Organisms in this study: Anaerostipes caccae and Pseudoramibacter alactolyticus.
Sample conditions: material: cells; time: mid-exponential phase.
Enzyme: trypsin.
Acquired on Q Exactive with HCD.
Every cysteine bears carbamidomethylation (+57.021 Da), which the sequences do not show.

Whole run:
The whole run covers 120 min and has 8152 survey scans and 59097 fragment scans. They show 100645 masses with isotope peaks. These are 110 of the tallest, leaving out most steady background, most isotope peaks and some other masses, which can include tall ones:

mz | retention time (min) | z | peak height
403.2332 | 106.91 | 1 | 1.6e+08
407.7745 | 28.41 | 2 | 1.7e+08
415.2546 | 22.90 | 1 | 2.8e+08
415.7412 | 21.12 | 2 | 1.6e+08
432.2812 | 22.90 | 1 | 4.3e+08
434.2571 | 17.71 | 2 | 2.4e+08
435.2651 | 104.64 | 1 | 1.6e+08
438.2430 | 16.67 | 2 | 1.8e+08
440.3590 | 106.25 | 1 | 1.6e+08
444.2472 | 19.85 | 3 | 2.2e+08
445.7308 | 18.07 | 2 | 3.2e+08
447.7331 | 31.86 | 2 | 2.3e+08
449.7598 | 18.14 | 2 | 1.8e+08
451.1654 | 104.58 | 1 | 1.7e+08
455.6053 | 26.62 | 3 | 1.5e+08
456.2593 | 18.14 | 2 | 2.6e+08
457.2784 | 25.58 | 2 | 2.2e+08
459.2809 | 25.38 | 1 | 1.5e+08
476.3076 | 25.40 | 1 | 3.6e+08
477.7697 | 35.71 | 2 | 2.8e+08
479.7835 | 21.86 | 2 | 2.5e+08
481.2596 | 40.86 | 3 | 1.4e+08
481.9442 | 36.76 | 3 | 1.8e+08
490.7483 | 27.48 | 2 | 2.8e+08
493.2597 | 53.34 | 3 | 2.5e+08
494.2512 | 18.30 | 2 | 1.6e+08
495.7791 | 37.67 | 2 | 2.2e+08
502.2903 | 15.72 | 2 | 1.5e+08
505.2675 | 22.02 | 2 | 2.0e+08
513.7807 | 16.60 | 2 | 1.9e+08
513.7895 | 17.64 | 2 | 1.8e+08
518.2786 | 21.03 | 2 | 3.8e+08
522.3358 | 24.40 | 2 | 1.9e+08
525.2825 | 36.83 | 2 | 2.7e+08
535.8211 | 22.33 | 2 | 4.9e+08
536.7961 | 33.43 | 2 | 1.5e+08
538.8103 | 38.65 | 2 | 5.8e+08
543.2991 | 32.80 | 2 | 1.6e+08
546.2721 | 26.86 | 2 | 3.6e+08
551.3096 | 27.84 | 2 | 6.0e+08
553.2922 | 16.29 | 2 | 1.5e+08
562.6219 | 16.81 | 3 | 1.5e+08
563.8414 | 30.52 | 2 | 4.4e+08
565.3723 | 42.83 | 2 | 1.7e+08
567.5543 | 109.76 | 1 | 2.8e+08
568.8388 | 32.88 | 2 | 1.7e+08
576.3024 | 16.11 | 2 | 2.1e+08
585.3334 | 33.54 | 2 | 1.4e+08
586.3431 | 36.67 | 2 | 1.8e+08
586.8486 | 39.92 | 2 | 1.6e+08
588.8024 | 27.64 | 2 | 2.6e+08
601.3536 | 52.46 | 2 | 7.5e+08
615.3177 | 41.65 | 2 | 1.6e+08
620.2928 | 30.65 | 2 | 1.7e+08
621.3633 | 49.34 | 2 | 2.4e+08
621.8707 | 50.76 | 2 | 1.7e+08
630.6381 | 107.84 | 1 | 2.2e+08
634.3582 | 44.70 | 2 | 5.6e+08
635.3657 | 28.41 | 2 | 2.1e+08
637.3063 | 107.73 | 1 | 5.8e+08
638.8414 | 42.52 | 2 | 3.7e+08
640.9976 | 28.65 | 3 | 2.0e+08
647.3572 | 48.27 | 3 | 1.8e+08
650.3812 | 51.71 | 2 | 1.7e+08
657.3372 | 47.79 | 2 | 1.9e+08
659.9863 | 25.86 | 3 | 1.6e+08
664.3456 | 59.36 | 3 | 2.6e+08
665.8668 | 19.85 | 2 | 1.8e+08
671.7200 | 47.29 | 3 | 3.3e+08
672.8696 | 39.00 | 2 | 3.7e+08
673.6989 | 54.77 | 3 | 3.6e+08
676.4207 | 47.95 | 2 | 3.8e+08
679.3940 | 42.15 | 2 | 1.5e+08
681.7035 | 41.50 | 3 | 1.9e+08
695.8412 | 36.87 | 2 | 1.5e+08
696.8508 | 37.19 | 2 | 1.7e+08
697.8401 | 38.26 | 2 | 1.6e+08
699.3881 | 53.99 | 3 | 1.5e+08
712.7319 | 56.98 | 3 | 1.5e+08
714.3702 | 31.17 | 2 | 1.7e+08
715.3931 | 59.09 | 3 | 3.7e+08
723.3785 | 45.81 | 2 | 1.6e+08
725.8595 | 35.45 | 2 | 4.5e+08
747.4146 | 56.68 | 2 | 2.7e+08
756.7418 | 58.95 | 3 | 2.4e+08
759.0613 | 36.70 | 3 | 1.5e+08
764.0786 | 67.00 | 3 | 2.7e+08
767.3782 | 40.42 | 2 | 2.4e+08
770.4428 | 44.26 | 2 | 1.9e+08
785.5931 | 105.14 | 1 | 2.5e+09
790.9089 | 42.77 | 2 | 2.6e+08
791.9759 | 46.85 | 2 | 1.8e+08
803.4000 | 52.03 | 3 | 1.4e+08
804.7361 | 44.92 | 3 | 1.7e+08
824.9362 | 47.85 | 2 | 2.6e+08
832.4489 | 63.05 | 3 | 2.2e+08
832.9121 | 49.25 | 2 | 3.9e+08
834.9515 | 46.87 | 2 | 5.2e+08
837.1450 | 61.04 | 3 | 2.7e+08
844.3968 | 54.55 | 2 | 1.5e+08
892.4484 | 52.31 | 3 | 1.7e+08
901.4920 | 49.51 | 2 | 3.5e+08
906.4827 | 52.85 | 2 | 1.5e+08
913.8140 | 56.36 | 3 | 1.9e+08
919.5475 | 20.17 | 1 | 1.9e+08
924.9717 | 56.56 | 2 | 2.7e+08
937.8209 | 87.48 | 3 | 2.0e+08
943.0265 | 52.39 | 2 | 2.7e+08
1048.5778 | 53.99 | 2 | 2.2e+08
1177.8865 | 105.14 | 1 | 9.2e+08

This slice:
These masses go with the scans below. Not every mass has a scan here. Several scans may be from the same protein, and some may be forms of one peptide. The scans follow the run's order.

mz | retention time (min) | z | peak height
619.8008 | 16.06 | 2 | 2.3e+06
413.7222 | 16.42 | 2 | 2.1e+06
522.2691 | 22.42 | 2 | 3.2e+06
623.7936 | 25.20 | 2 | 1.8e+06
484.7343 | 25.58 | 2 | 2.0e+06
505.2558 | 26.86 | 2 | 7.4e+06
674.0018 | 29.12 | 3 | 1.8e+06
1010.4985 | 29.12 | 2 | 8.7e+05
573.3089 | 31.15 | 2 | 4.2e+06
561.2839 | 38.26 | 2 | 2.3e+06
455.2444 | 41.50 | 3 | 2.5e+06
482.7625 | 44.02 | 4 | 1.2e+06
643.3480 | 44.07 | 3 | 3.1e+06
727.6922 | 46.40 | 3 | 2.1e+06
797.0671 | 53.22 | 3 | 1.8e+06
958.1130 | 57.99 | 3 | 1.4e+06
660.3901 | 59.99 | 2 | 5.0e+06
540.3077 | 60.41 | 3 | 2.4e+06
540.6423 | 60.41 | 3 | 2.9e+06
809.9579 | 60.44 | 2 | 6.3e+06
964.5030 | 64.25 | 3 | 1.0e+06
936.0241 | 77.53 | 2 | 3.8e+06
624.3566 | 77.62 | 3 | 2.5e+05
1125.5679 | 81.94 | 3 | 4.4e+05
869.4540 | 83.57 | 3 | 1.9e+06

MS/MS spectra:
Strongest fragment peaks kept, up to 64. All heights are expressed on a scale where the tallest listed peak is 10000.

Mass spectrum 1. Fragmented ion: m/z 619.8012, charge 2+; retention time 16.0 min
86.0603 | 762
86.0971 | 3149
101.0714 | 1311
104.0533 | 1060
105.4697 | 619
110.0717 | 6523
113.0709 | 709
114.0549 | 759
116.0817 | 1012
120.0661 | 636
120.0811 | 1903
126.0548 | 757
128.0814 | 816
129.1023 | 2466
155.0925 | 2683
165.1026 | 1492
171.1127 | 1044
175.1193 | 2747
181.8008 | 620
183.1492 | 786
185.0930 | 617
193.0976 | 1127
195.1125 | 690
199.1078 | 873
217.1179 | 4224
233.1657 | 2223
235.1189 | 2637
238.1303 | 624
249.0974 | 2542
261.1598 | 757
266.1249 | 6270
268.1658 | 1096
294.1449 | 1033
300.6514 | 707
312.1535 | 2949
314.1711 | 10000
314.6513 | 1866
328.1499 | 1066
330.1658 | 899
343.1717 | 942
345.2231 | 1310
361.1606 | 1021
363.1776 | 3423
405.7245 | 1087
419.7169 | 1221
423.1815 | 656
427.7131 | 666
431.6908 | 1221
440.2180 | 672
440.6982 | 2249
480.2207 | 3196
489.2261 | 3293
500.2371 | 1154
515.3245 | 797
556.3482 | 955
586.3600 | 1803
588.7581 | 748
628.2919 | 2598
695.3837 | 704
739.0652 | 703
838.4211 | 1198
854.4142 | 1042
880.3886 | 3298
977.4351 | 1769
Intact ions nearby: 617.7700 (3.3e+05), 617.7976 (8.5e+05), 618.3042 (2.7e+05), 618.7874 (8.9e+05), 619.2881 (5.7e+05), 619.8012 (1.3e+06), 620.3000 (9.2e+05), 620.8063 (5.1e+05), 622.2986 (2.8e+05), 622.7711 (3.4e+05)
Assignments: none made
Leading candidate: no confident match

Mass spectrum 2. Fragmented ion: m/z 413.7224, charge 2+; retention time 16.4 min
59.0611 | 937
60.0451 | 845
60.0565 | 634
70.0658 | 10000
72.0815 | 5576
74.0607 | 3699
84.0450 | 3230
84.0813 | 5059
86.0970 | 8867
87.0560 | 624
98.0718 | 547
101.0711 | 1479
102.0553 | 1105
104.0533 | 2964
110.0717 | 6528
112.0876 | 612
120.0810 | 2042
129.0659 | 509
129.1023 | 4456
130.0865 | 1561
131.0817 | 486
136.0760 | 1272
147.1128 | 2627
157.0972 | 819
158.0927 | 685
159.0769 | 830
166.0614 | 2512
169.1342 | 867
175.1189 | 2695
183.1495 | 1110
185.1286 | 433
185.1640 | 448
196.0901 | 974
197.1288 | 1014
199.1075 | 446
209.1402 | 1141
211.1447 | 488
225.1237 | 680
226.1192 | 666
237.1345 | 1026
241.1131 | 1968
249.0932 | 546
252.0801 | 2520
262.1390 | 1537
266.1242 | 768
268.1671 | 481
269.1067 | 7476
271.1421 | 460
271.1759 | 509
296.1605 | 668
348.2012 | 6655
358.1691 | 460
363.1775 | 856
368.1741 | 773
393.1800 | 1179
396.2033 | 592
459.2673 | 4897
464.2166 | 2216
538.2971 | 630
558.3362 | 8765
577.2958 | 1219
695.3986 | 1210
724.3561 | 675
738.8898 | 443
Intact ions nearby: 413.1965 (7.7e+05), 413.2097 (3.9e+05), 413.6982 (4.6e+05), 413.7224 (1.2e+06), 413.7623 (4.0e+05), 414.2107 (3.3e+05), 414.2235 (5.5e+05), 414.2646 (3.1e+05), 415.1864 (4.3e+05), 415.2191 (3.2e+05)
Assignments: 175.12: y1 +R, 459.27: y4 +GNL, 558.34: y5 +V, 695.40: y6 +H, 348.20: y6 2+, 269.11: b2 +MH, 368.17: b3 +V, 158.09: y1-NH3, 271.18: y2-NH3, 241.11: a2, 129.10: int. VG-CO, 157.10: int. VG, 209.14: int. HV-CO, 237.13: int. HV, 271.14: int. VGN, 72.08: Imm-V, 86.10: Imm-L/I, 87.06: Imm-N, 104.05: Imm-M, 110.07: Imm-H, 112.09: Imm-R-NH3
Leading candidate: MHVGNLR, fairly high
Source protein: Glutamate--tRNA ligase (gltX, B0MJ99, Anaerostipes caccae)

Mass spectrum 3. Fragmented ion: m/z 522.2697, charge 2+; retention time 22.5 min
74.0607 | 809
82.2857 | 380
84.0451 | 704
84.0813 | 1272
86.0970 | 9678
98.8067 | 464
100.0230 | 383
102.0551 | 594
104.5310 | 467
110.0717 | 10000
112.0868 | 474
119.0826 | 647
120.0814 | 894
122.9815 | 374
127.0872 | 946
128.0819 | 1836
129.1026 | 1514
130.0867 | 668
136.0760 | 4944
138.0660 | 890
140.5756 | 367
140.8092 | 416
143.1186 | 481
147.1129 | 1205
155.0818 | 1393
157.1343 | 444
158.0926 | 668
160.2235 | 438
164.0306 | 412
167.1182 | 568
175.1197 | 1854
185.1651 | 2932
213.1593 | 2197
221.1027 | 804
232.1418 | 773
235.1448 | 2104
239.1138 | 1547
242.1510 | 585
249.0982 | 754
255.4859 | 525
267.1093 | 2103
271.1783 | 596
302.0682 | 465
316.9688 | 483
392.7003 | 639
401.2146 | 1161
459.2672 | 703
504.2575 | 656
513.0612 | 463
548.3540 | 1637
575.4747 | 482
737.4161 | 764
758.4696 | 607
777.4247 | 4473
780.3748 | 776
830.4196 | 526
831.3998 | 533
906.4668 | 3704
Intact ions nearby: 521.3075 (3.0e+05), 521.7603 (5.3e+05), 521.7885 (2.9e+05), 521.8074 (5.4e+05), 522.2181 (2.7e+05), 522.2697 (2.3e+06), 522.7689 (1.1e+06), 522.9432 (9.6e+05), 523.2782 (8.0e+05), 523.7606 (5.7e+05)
Assignments: 175.12: y1 +R, 548.35: y4 +FLL, 777.42: y7 +GGD, 906.47: y8 +E, 267.11: b2 +HE, 158.09: y1-NH3, 271.18: y2-NH3, 249.10: b2-H2O, 239.11: a2, 84.05: Imm-E-H2O, 86.10: Imm-L/I, 102.06: Imm-E, 110.07: Imm-H, 112.09: Imm-R-NH3, 120.08: Imm-F
Leading candidate: HEGGDFLLR, high
Source protein: Glutamate--tRNA ligase (gltX, B0MJ99, Anaerostipes caccae)

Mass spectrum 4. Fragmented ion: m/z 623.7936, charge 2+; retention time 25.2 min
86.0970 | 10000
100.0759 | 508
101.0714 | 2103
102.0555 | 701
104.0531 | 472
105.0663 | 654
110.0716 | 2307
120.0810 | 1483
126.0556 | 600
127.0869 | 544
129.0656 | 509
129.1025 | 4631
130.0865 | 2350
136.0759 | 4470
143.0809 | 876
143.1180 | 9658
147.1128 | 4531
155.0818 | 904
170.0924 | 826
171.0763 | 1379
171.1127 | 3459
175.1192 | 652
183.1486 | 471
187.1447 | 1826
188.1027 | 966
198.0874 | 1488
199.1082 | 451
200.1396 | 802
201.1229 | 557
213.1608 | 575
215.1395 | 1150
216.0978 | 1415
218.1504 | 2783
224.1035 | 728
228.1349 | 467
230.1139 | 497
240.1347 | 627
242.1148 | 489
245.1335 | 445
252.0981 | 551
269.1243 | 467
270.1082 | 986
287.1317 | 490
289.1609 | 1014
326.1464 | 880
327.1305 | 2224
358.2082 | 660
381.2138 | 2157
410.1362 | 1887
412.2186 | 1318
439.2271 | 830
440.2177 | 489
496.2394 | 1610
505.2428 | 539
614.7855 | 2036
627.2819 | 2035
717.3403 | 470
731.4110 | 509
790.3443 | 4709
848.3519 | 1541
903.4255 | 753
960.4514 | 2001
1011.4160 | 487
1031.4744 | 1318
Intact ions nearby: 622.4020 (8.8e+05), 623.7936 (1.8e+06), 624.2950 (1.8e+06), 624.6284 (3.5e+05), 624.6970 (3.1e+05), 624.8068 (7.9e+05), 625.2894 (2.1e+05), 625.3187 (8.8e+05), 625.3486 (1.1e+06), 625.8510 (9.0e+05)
Assignments: 147.11: y1 +K, 218.15: y2 +A, 381.21: y3 +Y, 496.24: y4 +D, 627.28: y5 +M, 790.34: y6 +Y, 903.43: y7 +I, 960.45: y8 +G, 1031.47: y9 +A, 216.10: b2 +QS, 287.13: b3 +A, 129.10: y1-H2O, 130.09: y1-NH3, 200.14: y2-H2O, 201.12: y2-NH3, 198.09: b2-H2O, 269.12: b3-H2O, 270.11: b3-NH3, 326.15: b4-H2O, 327.13: b4-NH3, 439.23: b5-H2O, 440.22: b5-NH3, 848.35: b8-H2O, 1011.42: b9-H2O, 101.07: a1, 188.10: a2, 614.79: precursor-H2O 2+, 129.07: int. AG, 143.12: int. GI-CO, 171.11: int. GI, 410.14: int. YMD, 86.10: Imm-L/I, 104.05: Imm-M, 136.08: Imm-Y
Leading candidate: QSAGIYMDYAK, high
Source protein: Glutamate--tRNA ligase (gltX, B0MJ99, Anaerostipes caccae)

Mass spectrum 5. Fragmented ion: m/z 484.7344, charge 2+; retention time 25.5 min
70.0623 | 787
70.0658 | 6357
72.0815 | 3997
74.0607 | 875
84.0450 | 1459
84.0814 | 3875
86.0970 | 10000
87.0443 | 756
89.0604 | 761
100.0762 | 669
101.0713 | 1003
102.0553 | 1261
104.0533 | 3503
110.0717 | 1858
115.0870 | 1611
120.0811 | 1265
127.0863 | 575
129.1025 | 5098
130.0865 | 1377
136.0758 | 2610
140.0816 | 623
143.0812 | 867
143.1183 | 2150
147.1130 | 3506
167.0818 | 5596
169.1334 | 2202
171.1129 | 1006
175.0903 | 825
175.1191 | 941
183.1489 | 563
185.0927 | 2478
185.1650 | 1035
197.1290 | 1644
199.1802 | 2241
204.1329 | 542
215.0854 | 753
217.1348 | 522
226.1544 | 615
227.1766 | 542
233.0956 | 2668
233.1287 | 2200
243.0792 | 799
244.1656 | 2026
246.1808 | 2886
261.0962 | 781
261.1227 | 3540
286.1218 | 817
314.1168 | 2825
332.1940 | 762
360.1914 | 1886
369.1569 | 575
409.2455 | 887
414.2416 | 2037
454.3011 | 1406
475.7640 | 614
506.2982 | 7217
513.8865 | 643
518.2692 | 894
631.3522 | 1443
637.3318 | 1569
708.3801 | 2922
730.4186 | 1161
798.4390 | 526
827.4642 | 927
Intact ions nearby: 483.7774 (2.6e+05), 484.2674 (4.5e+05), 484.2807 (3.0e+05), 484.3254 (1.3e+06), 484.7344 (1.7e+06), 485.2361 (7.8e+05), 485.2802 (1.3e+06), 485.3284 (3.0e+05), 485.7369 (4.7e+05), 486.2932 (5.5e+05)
Assignments: 147.11: y1 +K, 246.18: y2 +V, 409.25: y3 +Y, 506.30: y4 +P, 637.33: y5 +M, 708.38: y6 +A, 129.10: y1-H2O, 130.09: y1-NH3, 243.08: b2-H2O, 314.12: b3-H2O, 102.06: a1, 233.10: a2, 360.19: int. PYV, 70.07: Imm-P, 72.08: Imm-V, 84.05: Imm-E-H2O, 84.08: Imm-K-NH3, 104.05: Imm-M, 136.08: Imm-Y
Leading candidate: EMAMPYVK, high
Source protein: Glutamate--tRNA ligase (gltX, B0MJ99, Anaerostipes caccae)

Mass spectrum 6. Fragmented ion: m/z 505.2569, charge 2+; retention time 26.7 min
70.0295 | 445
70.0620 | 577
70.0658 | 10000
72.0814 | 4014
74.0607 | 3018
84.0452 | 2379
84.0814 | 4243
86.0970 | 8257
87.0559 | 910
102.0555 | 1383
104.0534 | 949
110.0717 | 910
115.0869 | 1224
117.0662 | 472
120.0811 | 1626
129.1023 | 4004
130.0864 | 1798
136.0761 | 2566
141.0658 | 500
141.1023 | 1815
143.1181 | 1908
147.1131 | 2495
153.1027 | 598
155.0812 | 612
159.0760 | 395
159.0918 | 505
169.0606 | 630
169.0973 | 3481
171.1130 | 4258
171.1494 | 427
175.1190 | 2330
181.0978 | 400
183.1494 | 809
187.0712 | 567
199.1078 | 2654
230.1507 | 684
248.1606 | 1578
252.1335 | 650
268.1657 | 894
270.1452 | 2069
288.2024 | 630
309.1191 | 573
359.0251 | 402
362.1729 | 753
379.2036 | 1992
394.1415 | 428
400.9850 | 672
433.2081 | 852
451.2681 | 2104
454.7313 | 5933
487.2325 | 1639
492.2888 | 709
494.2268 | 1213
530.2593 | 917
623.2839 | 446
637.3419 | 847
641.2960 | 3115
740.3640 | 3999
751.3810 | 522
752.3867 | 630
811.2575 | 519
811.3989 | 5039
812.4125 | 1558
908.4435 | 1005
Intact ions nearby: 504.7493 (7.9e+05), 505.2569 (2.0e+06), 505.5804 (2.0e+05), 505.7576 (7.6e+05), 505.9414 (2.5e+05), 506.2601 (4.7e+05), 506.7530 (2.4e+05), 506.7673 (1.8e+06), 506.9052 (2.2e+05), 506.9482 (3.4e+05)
Assignments: 147.11: y1 +K, 248.16: y2 +T, 379.20: y3 +M, 494.23: y4 +D, 641.30: y5 +F, 740.36: y6 +V, 811.40: y7 +A, 454.73: y8 2+ +P, 199.11: b2 +TP, 270.15: b3 +A, 129.10: y1-H2O, 130.09: y1-NH3, 230.15: y2-H2O, 362.17: y3-NH3, 623.28: y5-H2O, 181.10: b2-H2O, 252.13: b3-H2O, 74.06: a1, 171.11: a2, 141.10: int. PA-CO, 169.10: int. PA, 268.17: int. PAV, 394.14: int. FDM, 433.21: int. AVFD, 530.26: int. PAVFD, 70.07: Imm-P, 72.08: Imm-V, 84.08: Imm-K-NH3, 104.05: Imm-M, 120.08: Imm-F
Leading candidate: TPAVFDMTK, high
Source protein: Glutamate--tRNA ligase (gltX, B0MJ99, Anaerostipes caccae)

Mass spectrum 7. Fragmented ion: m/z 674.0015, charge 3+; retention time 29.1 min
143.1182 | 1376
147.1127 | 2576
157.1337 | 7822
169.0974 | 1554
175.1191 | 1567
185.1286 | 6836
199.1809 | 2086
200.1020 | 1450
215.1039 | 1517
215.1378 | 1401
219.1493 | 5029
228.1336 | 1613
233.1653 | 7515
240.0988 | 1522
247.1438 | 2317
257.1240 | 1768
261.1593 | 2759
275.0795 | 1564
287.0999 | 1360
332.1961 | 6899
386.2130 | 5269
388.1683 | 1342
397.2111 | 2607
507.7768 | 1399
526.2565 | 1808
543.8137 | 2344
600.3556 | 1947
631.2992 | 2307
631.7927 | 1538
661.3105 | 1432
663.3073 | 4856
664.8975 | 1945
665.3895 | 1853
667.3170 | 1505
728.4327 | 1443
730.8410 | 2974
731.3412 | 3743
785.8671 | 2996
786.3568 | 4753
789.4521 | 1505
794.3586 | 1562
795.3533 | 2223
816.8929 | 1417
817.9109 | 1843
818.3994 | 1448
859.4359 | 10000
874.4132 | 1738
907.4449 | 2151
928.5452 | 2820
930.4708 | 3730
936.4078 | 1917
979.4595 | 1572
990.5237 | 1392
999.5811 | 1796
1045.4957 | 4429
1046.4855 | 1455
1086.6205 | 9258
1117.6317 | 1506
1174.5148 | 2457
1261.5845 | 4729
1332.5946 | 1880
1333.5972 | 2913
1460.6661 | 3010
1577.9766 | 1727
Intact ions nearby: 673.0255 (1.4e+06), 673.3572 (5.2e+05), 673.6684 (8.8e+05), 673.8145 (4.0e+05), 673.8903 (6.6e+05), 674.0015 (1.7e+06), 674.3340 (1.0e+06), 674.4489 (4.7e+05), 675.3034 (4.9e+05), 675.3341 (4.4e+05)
Assignments: 147.11: y1 +K, 397.21: y3 +YS, 526.26: y4 +E, 663.31: y5 +H, 859.44: y7 +PV, 930.47: y8 +A, 1045.50: y9 +D, 1174.51: y10 +E, 1261.58: y11 +S, 631.30: y11 2+, 1332.59: y12 +A, 1460.67: y14 +GA, 730.84: y14 2+, 185.13: b2 +AL, 332.20: b3 +F, 785.87: y15-H2O 2+, 786.36: y15-NH3 2+, 157.13: a2, 169.10: int. AP, 200.10: int. GAA, 219.15: int. FV-CO, 228.13: int. VQ, 233.17: int. LF-CO, 247.14: int. FV, 257.12: int. QGA, 261.16: int. LF, 731.34: y14 2+ isotope, 1333.60: y12 isotope
Leading candidate: ALFVQGAASEDAPVHEYSK at M+1, high
Source protein: Tyrosine--tRNA ligase (tyrS, B0ME17, Anaerostipes caccae)

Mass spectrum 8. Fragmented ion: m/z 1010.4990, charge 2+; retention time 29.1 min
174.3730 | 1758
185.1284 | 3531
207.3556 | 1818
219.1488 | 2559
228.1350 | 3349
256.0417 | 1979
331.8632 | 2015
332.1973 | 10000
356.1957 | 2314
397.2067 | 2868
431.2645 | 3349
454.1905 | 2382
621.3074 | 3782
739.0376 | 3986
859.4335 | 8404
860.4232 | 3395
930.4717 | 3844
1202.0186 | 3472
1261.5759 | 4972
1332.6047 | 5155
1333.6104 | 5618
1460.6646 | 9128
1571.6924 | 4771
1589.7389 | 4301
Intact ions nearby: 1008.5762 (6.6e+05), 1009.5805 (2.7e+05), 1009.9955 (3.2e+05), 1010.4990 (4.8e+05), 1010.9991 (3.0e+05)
Assignments: 397.21: y3 +YSK, 859.43: y7, 930.47: y8 +A, 1261.58: y11 +SED, 1332.60: y12 +A, 1460.66: y14 +GA, 185.13: b2 +AL, 332.20: b3 +F, 431.26: b4 +V, 1571.69: y15-NH3, 228.14: int. VQ, 356.20: int. VQGA, 1333.61: y12 isotope
Leading candidate: ALFVQGAASEDAPVHEYSK at M+1, high
Source protein: Tyrosine--tRNA ligase (tyrS, B0ME17, Anaerostipes caccae)

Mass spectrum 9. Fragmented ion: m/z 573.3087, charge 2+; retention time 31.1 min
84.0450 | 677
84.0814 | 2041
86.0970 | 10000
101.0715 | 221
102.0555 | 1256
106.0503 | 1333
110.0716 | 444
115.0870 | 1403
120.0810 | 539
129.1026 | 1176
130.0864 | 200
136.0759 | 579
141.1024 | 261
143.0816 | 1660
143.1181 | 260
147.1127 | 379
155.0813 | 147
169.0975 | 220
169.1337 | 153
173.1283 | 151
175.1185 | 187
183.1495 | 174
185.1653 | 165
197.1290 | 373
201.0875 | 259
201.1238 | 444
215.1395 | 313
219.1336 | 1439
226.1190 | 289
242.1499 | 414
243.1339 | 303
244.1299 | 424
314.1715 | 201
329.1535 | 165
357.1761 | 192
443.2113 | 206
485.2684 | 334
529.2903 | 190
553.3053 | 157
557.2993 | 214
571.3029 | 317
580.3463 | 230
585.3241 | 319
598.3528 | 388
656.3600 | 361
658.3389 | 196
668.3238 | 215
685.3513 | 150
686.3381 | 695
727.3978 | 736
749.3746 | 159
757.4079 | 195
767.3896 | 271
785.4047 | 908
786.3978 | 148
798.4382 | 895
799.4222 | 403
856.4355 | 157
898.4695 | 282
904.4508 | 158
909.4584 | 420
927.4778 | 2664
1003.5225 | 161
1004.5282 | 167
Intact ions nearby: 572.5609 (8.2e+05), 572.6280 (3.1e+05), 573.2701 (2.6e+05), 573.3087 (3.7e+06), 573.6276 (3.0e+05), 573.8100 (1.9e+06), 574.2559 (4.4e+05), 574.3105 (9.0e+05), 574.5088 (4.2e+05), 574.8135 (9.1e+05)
Assignments: 106.05: y1 +S, 219.13: y2 +L, 904.45: y8, 1003.52: y9 +V, 143.08: b2 +AA, 242.15: b3 +V, 357.18: b4 +D, 485.27: b5 +K, 598.35: b6 +L, 727.40: b7 +E, 798.44: b8 +A, 927.48: b9 +E, 201.12: y2-H2O, 580.35: b6-H2O, 909.46: b9-H2O, 115.09: a2, 201.09: int. EA, 215.14: int. LE-CO, 243.13: int. LE, 244.13: int. DK, 314.17: int. LEA, 443.21: int. LEAE, 84.05: Imm-E-H2O, 84.08: Imm-K-NH3, 86.10: Imm-L/I, 102.06: Imm-E, 1004.53: y9 isotope
Leading candidate: AAVDKLEAELS, high
Source protein: Glutamate--tRNA ligase (gltX, B0MJ99, Anaerostipes caccae)

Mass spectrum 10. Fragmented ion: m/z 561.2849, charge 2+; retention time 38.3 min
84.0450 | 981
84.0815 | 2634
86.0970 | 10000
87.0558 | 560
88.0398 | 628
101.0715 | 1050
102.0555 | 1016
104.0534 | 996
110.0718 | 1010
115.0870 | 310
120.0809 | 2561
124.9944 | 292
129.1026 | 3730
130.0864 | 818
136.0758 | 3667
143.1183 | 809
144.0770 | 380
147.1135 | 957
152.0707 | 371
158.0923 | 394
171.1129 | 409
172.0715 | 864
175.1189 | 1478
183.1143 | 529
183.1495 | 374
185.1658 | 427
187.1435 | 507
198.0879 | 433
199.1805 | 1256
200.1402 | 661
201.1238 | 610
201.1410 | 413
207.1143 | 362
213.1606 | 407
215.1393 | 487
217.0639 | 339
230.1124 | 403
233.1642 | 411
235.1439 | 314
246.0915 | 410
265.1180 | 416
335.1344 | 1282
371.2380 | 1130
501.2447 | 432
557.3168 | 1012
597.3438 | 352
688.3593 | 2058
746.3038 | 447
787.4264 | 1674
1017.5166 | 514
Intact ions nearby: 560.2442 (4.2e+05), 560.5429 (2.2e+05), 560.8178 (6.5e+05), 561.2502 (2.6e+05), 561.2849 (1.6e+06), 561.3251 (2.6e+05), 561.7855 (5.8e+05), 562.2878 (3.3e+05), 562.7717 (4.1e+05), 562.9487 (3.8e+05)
Assignments: 175.12: y1 +R, 371.24: y3 +PV, 557.32: y4 +W, 688.36: y5 +M, 787.43: y6 +V, 172.07: b2 +NG, 335.13: b3 +Y, 158.09: y1-NH3, 87.06: a1, 144.08: a2, 104.05: Imm-M, 136.08: Imm-Y
Leading candidate: NGYVMWPVR, high
Source protein: Glutamate--tRNA ligase (gltX, B0MJ99, Anaerostipes caccae)

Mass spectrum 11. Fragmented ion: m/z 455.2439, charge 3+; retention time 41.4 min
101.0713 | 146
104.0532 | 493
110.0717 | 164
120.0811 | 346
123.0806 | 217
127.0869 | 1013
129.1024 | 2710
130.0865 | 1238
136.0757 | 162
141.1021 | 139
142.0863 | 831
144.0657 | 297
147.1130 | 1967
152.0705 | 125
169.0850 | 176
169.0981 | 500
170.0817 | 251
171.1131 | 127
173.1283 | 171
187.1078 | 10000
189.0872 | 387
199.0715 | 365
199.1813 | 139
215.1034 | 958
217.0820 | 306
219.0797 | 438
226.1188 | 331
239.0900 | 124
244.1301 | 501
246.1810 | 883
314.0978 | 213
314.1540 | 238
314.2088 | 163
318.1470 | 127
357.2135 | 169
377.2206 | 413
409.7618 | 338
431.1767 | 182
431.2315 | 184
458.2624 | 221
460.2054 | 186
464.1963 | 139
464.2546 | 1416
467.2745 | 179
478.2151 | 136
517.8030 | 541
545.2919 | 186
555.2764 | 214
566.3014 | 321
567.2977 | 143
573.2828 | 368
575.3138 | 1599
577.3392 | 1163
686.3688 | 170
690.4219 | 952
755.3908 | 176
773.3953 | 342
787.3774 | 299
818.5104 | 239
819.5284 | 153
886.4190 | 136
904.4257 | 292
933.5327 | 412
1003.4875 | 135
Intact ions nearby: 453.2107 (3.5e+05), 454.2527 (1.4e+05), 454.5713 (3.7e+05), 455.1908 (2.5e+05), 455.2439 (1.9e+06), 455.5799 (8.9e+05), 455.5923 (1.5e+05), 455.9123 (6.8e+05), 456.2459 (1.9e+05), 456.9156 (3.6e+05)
Assignments: 147.11: y1 +K, 246.18: y2 +V, 377.22: y3 +M, 464.25: y4 +S, 577.34: y5 +L, 690.42: y6 +I, 818.51: y7 +K, 409.76: y7 2+, 933.53: y8 +D, 467.27: y8 2+, 517.80: y9 2+ +T, 575.31: y10 2+ +D, 215.10: b2 +DV, 431.18: b4 +DT, 787.38: b7 +DKI, 129.10: y1-H2O, 130.09: y1-NH3, 458.26: y8-H2O 2+, 566.30: y10-H2O 2+, 187.11: a2, 189.09: int. DT-CO, 199.07: int. DT-H2O, 217.08: int. DT, 219.08: int. SM, 244.13: int. DK, 314.21: int. ILS, 318.15: int. SMV, 357.21: int. DKI, 431.23: int. LSMV, 460.21: int. DTDK, 104.05: Imm-M
Leading candidate: DVDTDKILSMVK, high
Source protein: Glutamate--tRNA ligase (gltX, B0MJ99, Anaerostipes caccae)

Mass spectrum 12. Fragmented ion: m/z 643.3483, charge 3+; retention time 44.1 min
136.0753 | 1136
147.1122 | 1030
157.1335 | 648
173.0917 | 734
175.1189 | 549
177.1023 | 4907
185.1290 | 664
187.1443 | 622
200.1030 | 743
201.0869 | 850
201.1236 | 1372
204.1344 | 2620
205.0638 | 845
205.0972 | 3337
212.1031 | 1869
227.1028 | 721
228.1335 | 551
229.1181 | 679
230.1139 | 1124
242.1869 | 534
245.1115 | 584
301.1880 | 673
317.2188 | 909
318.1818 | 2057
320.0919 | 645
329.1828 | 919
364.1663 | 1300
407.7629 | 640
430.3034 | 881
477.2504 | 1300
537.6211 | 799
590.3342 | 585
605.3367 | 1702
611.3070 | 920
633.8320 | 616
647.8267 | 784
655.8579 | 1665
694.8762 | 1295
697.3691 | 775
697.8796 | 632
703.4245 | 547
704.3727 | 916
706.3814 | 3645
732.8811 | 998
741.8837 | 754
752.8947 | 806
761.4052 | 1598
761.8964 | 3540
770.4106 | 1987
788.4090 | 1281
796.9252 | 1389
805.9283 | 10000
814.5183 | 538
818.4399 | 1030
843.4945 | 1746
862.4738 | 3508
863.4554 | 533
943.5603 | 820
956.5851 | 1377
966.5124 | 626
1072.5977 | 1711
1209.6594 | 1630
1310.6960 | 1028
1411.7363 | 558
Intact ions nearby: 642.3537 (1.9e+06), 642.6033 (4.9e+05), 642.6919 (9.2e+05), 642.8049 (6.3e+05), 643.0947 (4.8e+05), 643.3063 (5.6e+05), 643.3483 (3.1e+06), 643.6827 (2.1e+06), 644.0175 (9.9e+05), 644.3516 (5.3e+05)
Assignments: 147.11: y1 +K, 204.13: y2 +G, 317.22: y3 +L, 430.30: y4 +L, 814.52: y7 +LRD, 407.76: y7 2+, 943.56: y8 +E, 1072.60: y9 +E, 1209.66: y10 +H, 605.34: y10 2+, 1310.70: y11 +T, 655.86: y11 2+, 706.38: y12 2+ +T, 770.41: y13 2+ +Q, 805.93: y14 2+ +A, 537.62: y14 3+, 862.47: y15 2+ +I, 205.10: b2 +GF, 318.18: b3 +I, 697.37: y12-H2O 2+, 761.41: y13-H2O 2+, 761.90: y13-NH3 2+, 796.93: y14-H2O 2+, 177.10: a2, 157.13: int. IA-CO, 185.13: int. IA, 200.10: int. AQ, 201.12: int. DL-CO, 212.10: int. QT-H2O, 229.12: int. DL, 230.11: int. QT
Leading candidate: GFIAQTTHEELRDLLGK, high
Source protein: Tyrosine--tRNA ligase (tyrS, B0ME17, Anaerostipes caccae)

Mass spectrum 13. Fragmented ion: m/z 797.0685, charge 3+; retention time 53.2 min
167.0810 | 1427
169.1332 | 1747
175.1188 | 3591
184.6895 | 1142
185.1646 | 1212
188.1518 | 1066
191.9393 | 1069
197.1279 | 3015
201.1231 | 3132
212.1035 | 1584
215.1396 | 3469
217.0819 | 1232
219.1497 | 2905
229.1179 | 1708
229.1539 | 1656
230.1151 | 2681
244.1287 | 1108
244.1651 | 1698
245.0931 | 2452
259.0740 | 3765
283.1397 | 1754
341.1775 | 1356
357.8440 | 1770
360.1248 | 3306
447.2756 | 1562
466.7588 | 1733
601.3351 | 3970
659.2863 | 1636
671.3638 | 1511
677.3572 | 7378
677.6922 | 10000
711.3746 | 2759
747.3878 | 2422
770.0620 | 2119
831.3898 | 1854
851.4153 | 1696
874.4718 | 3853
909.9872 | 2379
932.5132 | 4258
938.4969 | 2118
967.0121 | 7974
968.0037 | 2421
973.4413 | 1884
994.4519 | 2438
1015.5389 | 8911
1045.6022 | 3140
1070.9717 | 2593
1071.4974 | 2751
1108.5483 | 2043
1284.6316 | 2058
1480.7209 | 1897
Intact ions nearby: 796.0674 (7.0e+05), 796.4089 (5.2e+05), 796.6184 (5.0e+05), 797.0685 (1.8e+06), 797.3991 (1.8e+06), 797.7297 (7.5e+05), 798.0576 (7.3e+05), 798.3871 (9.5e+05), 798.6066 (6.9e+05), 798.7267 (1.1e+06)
Assignments: 175.12: y1 +R, 747.39: y6, 932.51: y8 +GK, 466.76: y8 2+, 1045.60: y9 +L, 874.47: y15 2+, 909.99: y16 2+ +A, 938.50: y17 2+ +G, 967.01: y18 2+ +G, 1015.54: y19 2+ +P, 677.36: y19 3+, 259.07: b2 +[-17.0265]-QM[+15.9949], 360.12: b3 +T, 994.45: b19 2+, 601.34: y5-NH3, 212.10: int. PGG, 283.14: int. PGGA, 677.69: y19 3+ isotope
Leading candidate: [-17.0265]-QM[+15.9949]TPGGASELMEILGKEESVKR, high
Source protein: Glutamate--tRNA ligase (gltX, B0MJ99, Anaerostipes caccae)

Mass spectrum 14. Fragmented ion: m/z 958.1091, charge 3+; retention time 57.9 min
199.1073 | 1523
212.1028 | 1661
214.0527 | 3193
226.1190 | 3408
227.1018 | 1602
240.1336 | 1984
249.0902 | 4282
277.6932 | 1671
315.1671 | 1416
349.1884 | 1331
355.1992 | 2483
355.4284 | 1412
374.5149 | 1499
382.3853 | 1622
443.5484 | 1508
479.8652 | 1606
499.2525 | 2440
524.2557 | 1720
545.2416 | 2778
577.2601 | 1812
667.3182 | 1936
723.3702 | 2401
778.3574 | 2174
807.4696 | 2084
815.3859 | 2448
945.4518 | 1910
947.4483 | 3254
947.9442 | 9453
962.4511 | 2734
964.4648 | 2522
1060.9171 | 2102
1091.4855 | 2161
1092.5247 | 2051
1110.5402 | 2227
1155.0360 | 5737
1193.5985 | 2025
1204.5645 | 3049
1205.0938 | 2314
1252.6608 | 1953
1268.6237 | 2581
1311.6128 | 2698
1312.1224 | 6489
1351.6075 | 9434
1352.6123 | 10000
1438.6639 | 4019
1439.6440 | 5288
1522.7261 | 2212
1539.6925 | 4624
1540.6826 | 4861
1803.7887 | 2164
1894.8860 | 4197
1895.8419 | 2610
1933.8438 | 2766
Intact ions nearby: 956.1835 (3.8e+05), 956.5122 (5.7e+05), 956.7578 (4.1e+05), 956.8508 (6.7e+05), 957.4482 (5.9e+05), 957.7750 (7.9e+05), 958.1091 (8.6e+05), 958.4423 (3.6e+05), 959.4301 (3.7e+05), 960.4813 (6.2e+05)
Assignments: 524.26: y3 +YWR, 815.39: y5 +YQ, 962.45: y6 +F, 1091.49: y7 +E, 1351.61: y9 +PY, 1438.66: y10 +S, 1539.69: y11 +T, 947.45: y14 2+ +PEK, 1311.61: y21 2+, 249.09: b2 +TM[+15.9949], 499.25: b6-CH4SO, 545.24: b6-H2O, 315.17: int. SGAV, 355.20: int. PEK, 947.94: y14 2+ isotope, 1312.12: y21 2+ isotope, 1352.61: y9 isotope, 1540.68: y11 isotope
Leading candidate: TM[+15.9949]SGAVWLDPEKTSPYEFYQYWR at M+2, fairly high
Source protein: Tyrosine--tRNA ligase (tyrS, B0ME17, Anaerostipes caccae)

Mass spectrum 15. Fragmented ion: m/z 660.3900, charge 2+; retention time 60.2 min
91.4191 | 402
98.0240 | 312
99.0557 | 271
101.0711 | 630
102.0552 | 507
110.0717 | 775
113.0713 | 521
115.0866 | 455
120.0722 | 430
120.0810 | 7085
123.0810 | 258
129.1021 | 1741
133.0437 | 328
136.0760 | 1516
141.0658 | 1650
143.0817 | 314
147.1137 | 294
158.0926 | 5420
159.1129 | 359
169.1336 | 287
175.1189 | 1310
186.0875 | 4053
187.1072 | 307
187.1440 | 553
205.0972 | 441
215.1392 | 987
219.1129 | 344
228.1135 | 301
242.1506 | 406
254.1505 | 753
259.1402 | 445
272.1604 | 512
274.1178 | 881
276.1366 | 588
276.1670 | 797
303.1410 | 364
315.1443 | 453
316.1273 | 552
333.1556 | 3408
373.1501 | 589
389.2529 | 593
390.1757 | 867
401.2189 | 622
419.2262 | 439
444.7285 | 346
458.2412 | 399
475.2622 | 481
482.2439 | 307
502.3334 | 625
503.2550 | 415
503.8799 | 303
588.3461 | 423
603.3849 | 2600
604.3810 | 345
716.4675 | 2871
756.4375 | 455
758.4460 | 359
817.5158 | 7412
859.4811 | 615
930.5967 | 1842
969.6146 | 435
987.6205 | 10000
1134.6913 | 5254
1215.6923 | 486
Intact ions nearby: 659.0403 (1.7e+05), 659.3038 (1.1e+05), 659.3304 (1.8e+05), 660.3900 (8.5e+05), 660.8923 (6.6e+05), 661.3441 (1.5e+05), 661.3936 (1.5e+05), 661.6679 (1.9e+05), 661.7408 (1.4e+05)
Assignments: 175.12: y1 +R, 276.17: y2 +T, 389.25: y3 +L, 502.33: y4 +L, 603.38: y5 +T, 716.47: y6 +L, 817.52: y7 +T, 930.60: y8 +L, 987.62: y9 +G, 1134.69: y10 +F, 186.09: b2 +NA, 333.16: b3 +F, 390.18: b4 +G, 259.14: y2-NH3, 969.61: y9-H2O, 315.14: b3-H2O, 316.13: b3-NH3, 373.15: b4-NH3, 158.09: a2, 187.14: int. LT-CO, 205.10: int. FG, 215.14: int. LT, 219.11: int. AF, 254.15: int. GLT-H2O, 272.16: int. GLT, 276.14: int. AFG, 419.23: int. FGLT, 120.08: Imm-F
Leading candidate: NAFGLTLTLLTR, high
Source protein: Tyrosine--tRNA ligase (tyrS, B0ME17, Anaerostipes caccae)

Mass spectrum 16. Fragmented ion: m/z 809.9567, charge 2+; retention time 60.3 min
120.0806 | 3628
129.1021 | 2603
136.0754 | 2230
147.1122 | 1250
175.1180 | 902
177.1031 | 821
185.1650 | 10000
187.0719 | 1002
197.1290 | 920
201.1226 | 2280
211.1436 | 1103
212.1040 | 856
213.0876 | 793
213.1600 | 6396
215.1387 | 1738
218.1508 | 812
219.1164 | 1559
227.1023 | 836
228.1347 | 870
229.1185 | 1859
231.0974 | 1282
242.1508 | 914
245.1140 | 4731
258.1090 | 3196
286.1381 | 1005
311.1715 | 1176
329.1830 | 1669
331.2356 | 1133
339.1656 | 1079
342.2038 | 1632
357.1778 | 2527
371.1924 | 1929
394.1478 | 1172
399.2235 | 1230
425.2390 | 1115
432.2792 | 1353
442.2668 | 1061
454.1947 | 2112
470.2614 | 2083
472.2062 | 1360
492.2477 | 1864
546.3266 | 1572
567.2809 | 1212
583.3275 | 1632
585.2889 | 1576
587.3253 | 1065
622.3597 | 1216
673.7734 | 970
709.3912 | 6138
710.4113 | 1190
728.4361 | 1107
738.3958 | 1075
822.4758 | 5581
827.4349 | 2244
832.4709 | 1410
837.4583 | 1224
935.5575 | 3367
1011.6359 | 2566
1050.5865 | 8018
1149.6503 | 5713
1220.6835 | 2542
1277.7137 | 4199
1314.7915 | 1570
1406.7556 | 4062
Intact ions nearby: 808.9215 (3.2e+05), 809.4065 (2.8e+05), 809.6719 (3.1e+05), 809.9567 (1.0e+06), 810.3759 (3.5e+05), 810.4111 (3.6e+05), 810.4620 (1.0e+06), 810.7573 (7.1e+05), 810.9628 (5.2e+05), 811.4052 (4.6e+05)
Assignments: 147.11: y1 +K, 218.15: y2 +A, 331.24: y3 +L, 432.28: y4 +T, 546.33: y5 +N, 709.39: y6 +Y, 822.48: y7 +I, 935.56: y8 +I, 1050.59: y9 +D, 1149.65: y10 +V, 1220.68: y11 +A, 1277.71: y12 +G, 1406.76: y13 +E, 213.16: b2 +LV, 342.20: b3 +E, 399.22: b4 +G, 470.26: b5 +A, 129.10: y1-H2O, 201.12: y2-NH3, 185.17: a2, 442.27: a5, 187.07: int. EG, 197.13: int. TL-H2O, 215.14: int. TL, 228.13: int. GAV, 229.12: int. VE, 258.11: int. EGA, 286.14: int. VEG, 311.17: int. NTL-H2O, 329.18: int. NTL, 357.18: int. VEGA, 492.25: int. IYNT, 136.08: Imm-Y
Leading candidate: LVEGAVDIIYNTLAK, high
Source protein: Glutamate--tRNA ligase (gltX, B0MJ99, Anaerostipes caccae)

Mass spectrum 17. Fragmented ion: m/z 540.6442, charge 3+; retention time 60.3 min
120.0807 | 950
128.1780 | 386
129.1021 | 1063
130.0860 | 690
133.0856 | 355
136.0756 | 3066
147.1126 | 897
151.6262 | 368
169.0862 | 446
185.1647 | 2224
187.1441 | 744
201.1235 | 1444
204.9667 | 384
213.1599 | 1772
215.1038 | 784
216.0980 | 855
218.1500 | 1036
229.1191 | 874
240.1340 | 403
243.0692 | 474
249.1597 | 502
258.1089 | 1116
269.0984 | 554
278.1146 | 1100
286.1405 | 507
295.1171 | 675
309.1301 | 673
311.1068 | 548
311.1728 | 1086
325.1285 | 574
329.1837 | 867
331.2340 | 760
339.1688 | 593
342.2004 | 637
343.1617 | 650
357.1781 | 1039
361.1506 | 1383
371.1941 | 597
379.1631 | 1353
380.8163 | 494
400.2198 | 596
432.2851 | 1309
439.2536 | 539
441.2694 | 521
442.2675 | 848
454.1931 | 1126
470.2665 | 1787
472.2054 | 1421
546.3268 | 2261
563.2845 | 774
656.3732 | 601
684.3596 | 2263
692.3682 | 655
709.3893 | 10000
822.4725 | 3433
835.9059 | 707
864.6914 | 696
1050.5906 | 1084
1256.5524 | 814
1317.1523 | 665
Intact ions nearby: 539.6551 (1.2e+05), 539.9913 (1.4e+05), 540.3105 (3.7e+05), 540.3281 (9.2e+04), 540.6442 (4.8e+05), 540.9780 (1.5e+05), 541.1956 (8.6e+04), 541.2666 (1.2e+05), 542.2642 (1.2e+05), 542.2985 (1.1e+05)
Assignments: 147.11: y1 +K, 218.15: y2 +A, 331.23: y3 +L, 432.29: y4 +T, 546.33: y5 +N, 709.39: y6 +Y, 822.47: y7 +I, 1050.59: y9 +DI, 213.16: b2 +LV, 342.20: b3 +E, 470.27: b5 +GA, 684.36: b7 +VD, 129.10: y1-H2O, 130.09: y1-NH3, 201.12: y2-NH3, 692.37: y6-NH3, 185.16: a2, 442.27: a5, 215.10: int. VD, 216.10: int. NT, 229.12: int. VE, 258.11: int. EGA, 278.11: int. YN, 286.14: int. VEG, 311.17: int. NTL-H2O, 329.18: int. NTL, 343.16: int. GAVD, 357.18: int. VEGA, 361.15: int. YNT-H2O, 379.16: int. YNT, 400.22: int. NTLA, 441.27: int. VDII, 136.08: Imm-Y
Leading candidate: LVEGAVDIIYNTLAK at M+1, high
Source protein: Glutamate--tRNA ligase (gltX, B0MJ99, Anaerostipes caccae)

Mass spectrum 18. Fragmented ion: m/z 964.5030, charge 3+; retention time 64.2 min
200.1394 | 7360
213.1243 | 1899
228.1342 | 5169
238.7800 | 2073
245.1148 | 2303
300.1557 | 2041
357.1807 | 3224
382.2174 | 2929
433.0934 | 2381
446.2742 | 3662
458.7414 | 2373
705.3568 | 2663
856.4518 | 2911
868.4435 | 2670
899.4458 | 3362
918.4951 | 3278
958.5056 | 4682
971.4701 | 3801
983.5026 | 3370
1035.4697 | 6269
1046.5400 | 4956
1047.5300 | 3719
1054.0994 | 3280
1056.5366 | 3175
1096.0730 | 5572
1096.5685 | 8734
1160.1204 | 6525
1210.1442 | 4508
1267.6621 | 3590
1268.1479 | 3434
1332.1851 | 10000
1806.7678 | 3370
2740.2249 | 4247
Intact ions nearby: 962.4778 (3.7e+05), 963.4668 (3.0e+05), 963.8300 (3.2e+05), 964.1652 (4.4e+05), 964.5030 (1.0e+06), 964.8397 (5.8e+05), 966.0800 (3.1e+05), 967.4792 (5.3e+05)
Assignments: 458.74: y7 2+, 1046.54: y17 2+, 1096.07: y18 2+ +V, 1160.12: y19 2+ +K, 228.13: b2 +NI, 357.18: b3 +E, 1056.54: b9, 899.45: y7-NH3, 200.14: a2, 1096.57: y18 2+ isotope
Leading candidate: NIEDVKVEECLGLLTFLPMEEVRR at M+2, fairly high
Source protein: Tyrosine--tRNA ligase (tyrS, B0ME17, Anaerostipes caccae)

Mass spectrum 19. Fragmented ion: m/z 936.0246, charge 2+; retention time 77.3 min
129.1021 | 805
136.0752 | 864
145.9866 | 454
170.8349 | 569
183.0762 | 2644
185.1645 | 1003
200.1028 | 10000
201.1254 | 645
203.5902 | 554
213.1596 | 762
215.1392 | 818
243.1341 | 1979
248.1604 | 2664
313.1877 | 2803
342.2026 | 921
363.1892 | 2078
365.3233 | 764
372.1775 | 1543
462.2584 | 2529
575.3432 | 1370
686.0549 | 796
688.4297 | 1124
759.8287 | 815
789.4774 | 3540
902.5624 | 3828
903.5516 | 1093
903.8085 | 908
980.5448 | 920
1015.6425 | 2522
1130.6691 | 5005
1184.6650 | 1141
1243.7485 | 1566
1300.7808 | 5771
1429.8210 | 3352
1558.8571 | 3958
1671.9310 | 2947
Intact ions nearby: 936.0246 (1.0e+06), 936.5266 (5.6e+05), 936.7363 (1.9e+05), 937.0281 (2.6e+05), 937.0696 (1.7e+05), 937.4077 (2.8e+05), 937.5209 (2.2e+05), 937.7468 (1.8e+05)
Assignments: 248.16: y2 +TK, 363.19: y3 +D, 462.26: y4 +V, 575.34: y5 +L, 688.43: y6 +L, 789.48: y7 +T, 902.56: y8 +L, 1015.64: y9 +I, 1130.67: y10 +D, 1243.75: y11 +L, 1300.78: y12 +G, 1429.82: y13 +E, 1558.86: y14 +E, 1671.93: y15 +L, 200.10: b2 +AQ, 313.19: b3 +L, 129.10: y1-H2O, 183.08: b2-NH3, 185.16: int. LV-CO, 213.16: int. LV, 215.14: int. LT, 243.13: int. LE, 342.20: int. LDI, 372.18: int. LEE
Leading candidate: AQLEEGLDILTLLVDTK, high
Source protein: Tyrosine--tRNA ligase (tyrS, B0ME17, Anaerostipes caccae)

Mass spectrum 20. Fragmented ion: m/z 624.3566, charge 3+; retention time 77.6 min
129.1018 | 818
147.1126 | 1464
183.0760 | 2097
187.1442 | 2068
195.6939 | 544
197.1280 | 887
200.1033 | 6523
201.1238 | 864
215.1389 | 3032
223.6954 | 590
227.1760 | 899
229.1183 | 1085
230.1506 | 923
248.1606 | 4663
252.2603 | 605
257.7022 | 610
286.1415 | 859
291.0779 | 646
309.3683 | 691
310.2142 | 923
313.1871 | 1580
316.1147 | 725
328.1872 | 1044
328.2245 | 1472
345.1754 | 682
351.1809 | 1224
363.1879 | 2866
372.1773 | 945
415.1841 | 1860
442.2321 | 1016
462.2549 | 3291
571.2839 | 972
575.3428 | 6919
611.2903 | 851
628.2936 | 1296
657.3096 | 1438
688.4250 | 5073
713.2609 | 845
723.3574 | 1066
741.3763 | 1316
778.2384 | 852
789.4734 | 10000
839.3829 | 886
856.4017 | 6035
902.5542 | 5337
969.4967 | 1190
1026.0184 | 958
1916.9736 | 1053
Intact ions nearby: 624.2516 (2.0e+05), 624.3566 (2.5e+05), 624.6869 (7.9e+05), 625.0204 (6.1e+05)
Same neutral mass as scan 19, at another charge and at about the same time. Recurring here: that scan's b3, y2, y3, y4, y5, y6, y7 and y8.
Assignments: 147.11: y1 +K, 248.16: y2 +T, 363.19: y3 +D, 462.25: y4 +V, 575.34: y5 +L, 688.43: y6 +L, 789.47: y7 +T, 902.55: y8 +L, 200.10: b2 +AQ, 313.19: b3 +L, 442.23: b4 +E, 628.29: b6 +EG, 741.38: b7 +L, 856.40: b8 +D, 969.50: b9 +I, 129.10: y1-H2O, 230.15: y2-H2O, 345.18: y3-H2O, 183.08: b2-NH3, 723.36: b7-H2O, 839.38: b8-NH3, 187.14: int. LT-CO, 197.13: int. LT-H2O, 201.12: int. LD-CO, 215.14: int. LT, 227.18: int. IL, 229.12: int. LD, 286.14: int. GLD, 310.21: int. ILT-H2O, 316.11: int. EEG, 328.19: int. LVD, 328.22: int. ILT, 372.18: int. LEE, 415.18: int. EGLD
Leading candidate: AQLEEGLDILTLLVDTK, fairly high
Source protein: Tyrosine--tRNA ligase (tyrS, B0ME17, Anaerostipes caccae)

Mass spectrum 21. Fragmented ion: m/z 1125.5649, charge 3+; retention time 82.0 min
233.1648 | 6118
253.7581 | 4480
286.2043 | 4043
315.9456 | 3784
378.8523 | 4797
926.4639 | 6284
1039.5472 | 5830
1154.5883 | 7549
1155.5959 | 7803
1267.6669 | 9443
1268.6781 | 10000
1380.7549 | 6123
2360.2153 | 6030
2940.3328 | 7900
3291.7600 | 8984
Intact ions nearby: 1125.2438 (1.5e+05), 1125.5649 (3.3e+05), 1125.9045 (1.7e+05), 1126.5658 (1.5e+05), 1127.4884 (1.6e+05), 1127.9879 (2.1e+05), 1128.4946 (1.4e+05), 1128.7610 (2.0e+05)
Assignments: 926.46: y7, 1039.55: y8 +L, 1154.59: y9 +D, 1267.67: y10 +L, 1380.75: y11 +L, 233.16: a2, 1155.60: y9 isotope, 1268.68: y10 isotope
Leading candidate: FISFDNDKAILENNADWLLDLNYVDFLR at M+1, low; else FISFDNDKAILEN[+0.9840]NADWLLDLNYVDFLR, very low; else FISFDNDKAILENN[+0.9840]ADWLLDLNYVDFLR, very low; else FISFDN[+0.9840]DKAILENNADWLLDLNYVDFLR, very low
Source protein: Tyrosine--tRNA ligase (tyrS, B0ME17, Anaerostipes caccae), if the peptide is right

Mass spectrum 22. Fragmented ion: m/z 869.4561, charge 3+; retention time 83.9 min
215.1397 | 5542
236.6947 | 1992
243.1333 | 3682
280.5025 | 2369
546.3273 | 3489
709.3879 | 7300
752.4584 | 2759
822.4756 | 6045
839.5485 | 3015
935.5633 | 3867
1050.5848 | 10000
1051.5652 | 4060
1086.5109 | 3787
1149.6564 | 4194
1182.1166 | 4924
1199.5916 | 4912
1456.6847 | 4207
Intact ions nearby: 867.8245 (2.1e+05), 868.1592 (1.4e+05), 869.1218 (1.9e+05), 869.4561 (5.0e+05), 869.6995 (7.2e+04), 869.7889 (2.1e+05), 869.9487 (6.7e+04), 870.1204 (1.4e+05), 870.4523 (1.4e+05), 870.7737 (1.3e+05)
Assignments: 546.33: y5, 709.39: y6 +Y, 822.48: y7 +I, 935.56: y8 +I, 1050.58: y9 +D, 1149.66: y10 +V, 1182.12: y21 2+, 243.13: b2 +IE, 1199.59: b10, 1456.68: b13 +EGA, 215.14: a2
Leading candidate: IEDTDQERLVEGAVDIIYNTLAK at M+1, fairly high
Source protein: Glutamate--tRNA ligase (gltX, B0MJ99, Anaerostipes caccae)

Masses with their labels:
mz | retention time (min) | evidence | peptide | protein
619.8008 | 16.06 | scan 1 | no label | -
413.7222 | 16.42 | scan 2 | MHVGNLR | gltX
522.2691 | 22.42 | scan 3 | HEGGDFLLR | gltX
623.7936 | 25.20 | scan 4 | QSAGIYMDYAK | gltX
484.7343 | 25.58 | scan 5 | EMAMPYVK | gltX
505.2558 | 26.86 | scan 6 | TPAVFDMTK | gltX
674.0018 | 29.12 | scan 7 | ALFVQGAASEDAPVHEYSK at M+1 | tyrS
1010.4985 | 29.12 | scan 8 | ALFVQGAASEDAPVHEYSK at M+1 | tyrS
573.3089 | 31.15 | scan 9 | AAVDKLEAELS | gltX
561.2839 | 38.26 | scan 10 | NGYVMWPVR | gltX
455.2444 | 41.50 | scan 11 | DVDTDKILSMVK | gltX
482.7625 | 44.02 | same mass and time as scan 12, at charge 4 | GFIAQTTHEELRDLLGK | tyrS
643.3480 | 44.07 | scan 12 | GFIAQTTHEELRDLLGK | tyrS
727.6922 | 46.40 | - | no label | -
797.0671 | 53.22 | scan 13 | [-17.0265]-QM[+15.9949]TPGGASELMEILGKEESVKR | gltX
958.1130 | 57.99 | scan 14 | TM[+15.9949]SGAVWLDPEKTSPYEFYQYWR at M+2 | tyrS
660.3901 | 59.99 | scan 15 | NAFGLTLTLLTR | tyrS
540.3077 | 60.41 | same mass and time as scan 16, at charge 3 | LVEGAVDIIYNTLAK | gltX
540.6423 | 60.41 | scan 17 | LVEGAVDIIYNTLAK at M+1 | gltX
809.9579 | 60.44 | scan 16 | LVEGAVDIIYNTLAK | gltX
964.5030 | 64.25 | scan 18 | NIEDVKVEECLGLLTFLPMEEVRR at M+2 | tyrS
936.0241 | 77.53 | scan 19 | AQLEEGLDILTLLVDTK | tyrS
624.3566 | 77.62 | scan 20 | AQLEEGLDILTLLVDTK | tyrS
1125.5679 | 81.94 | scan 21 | FISFDNDKAILENNADWLLDLNYVDFLR at M+1 (only a guess) | tyrS, if the peptide is right
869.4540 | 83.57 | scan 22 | IEDTDQERLVEGAVDIIYNTLAK at M+1 | gltX

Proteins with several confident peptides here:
- Scans 2, 3, 4, 5, 6, 9, 10, 11, 13, 16, 17 and 22: 11 peptides of Glutamate--tRNA ligase (gltX, B0MJ99, Anaerostipes caccae). These scans cover residues 1-7, 18-49, 73-83, 295-303, 322-329, 335-346, 422-430, 437-458 and 461-471 of its 471 residues.
- Scans 7, 8, 12, 14, 15, 18, 19 and 20: 6 peptides of Tyrosine--tRNA ligase (tyrS, B0ME17, Anaerostipes caccae). These scans cover residues 13-29, 212-223, 232-278 and 317-352 of its 410 residues. Scan 21 may belong here too.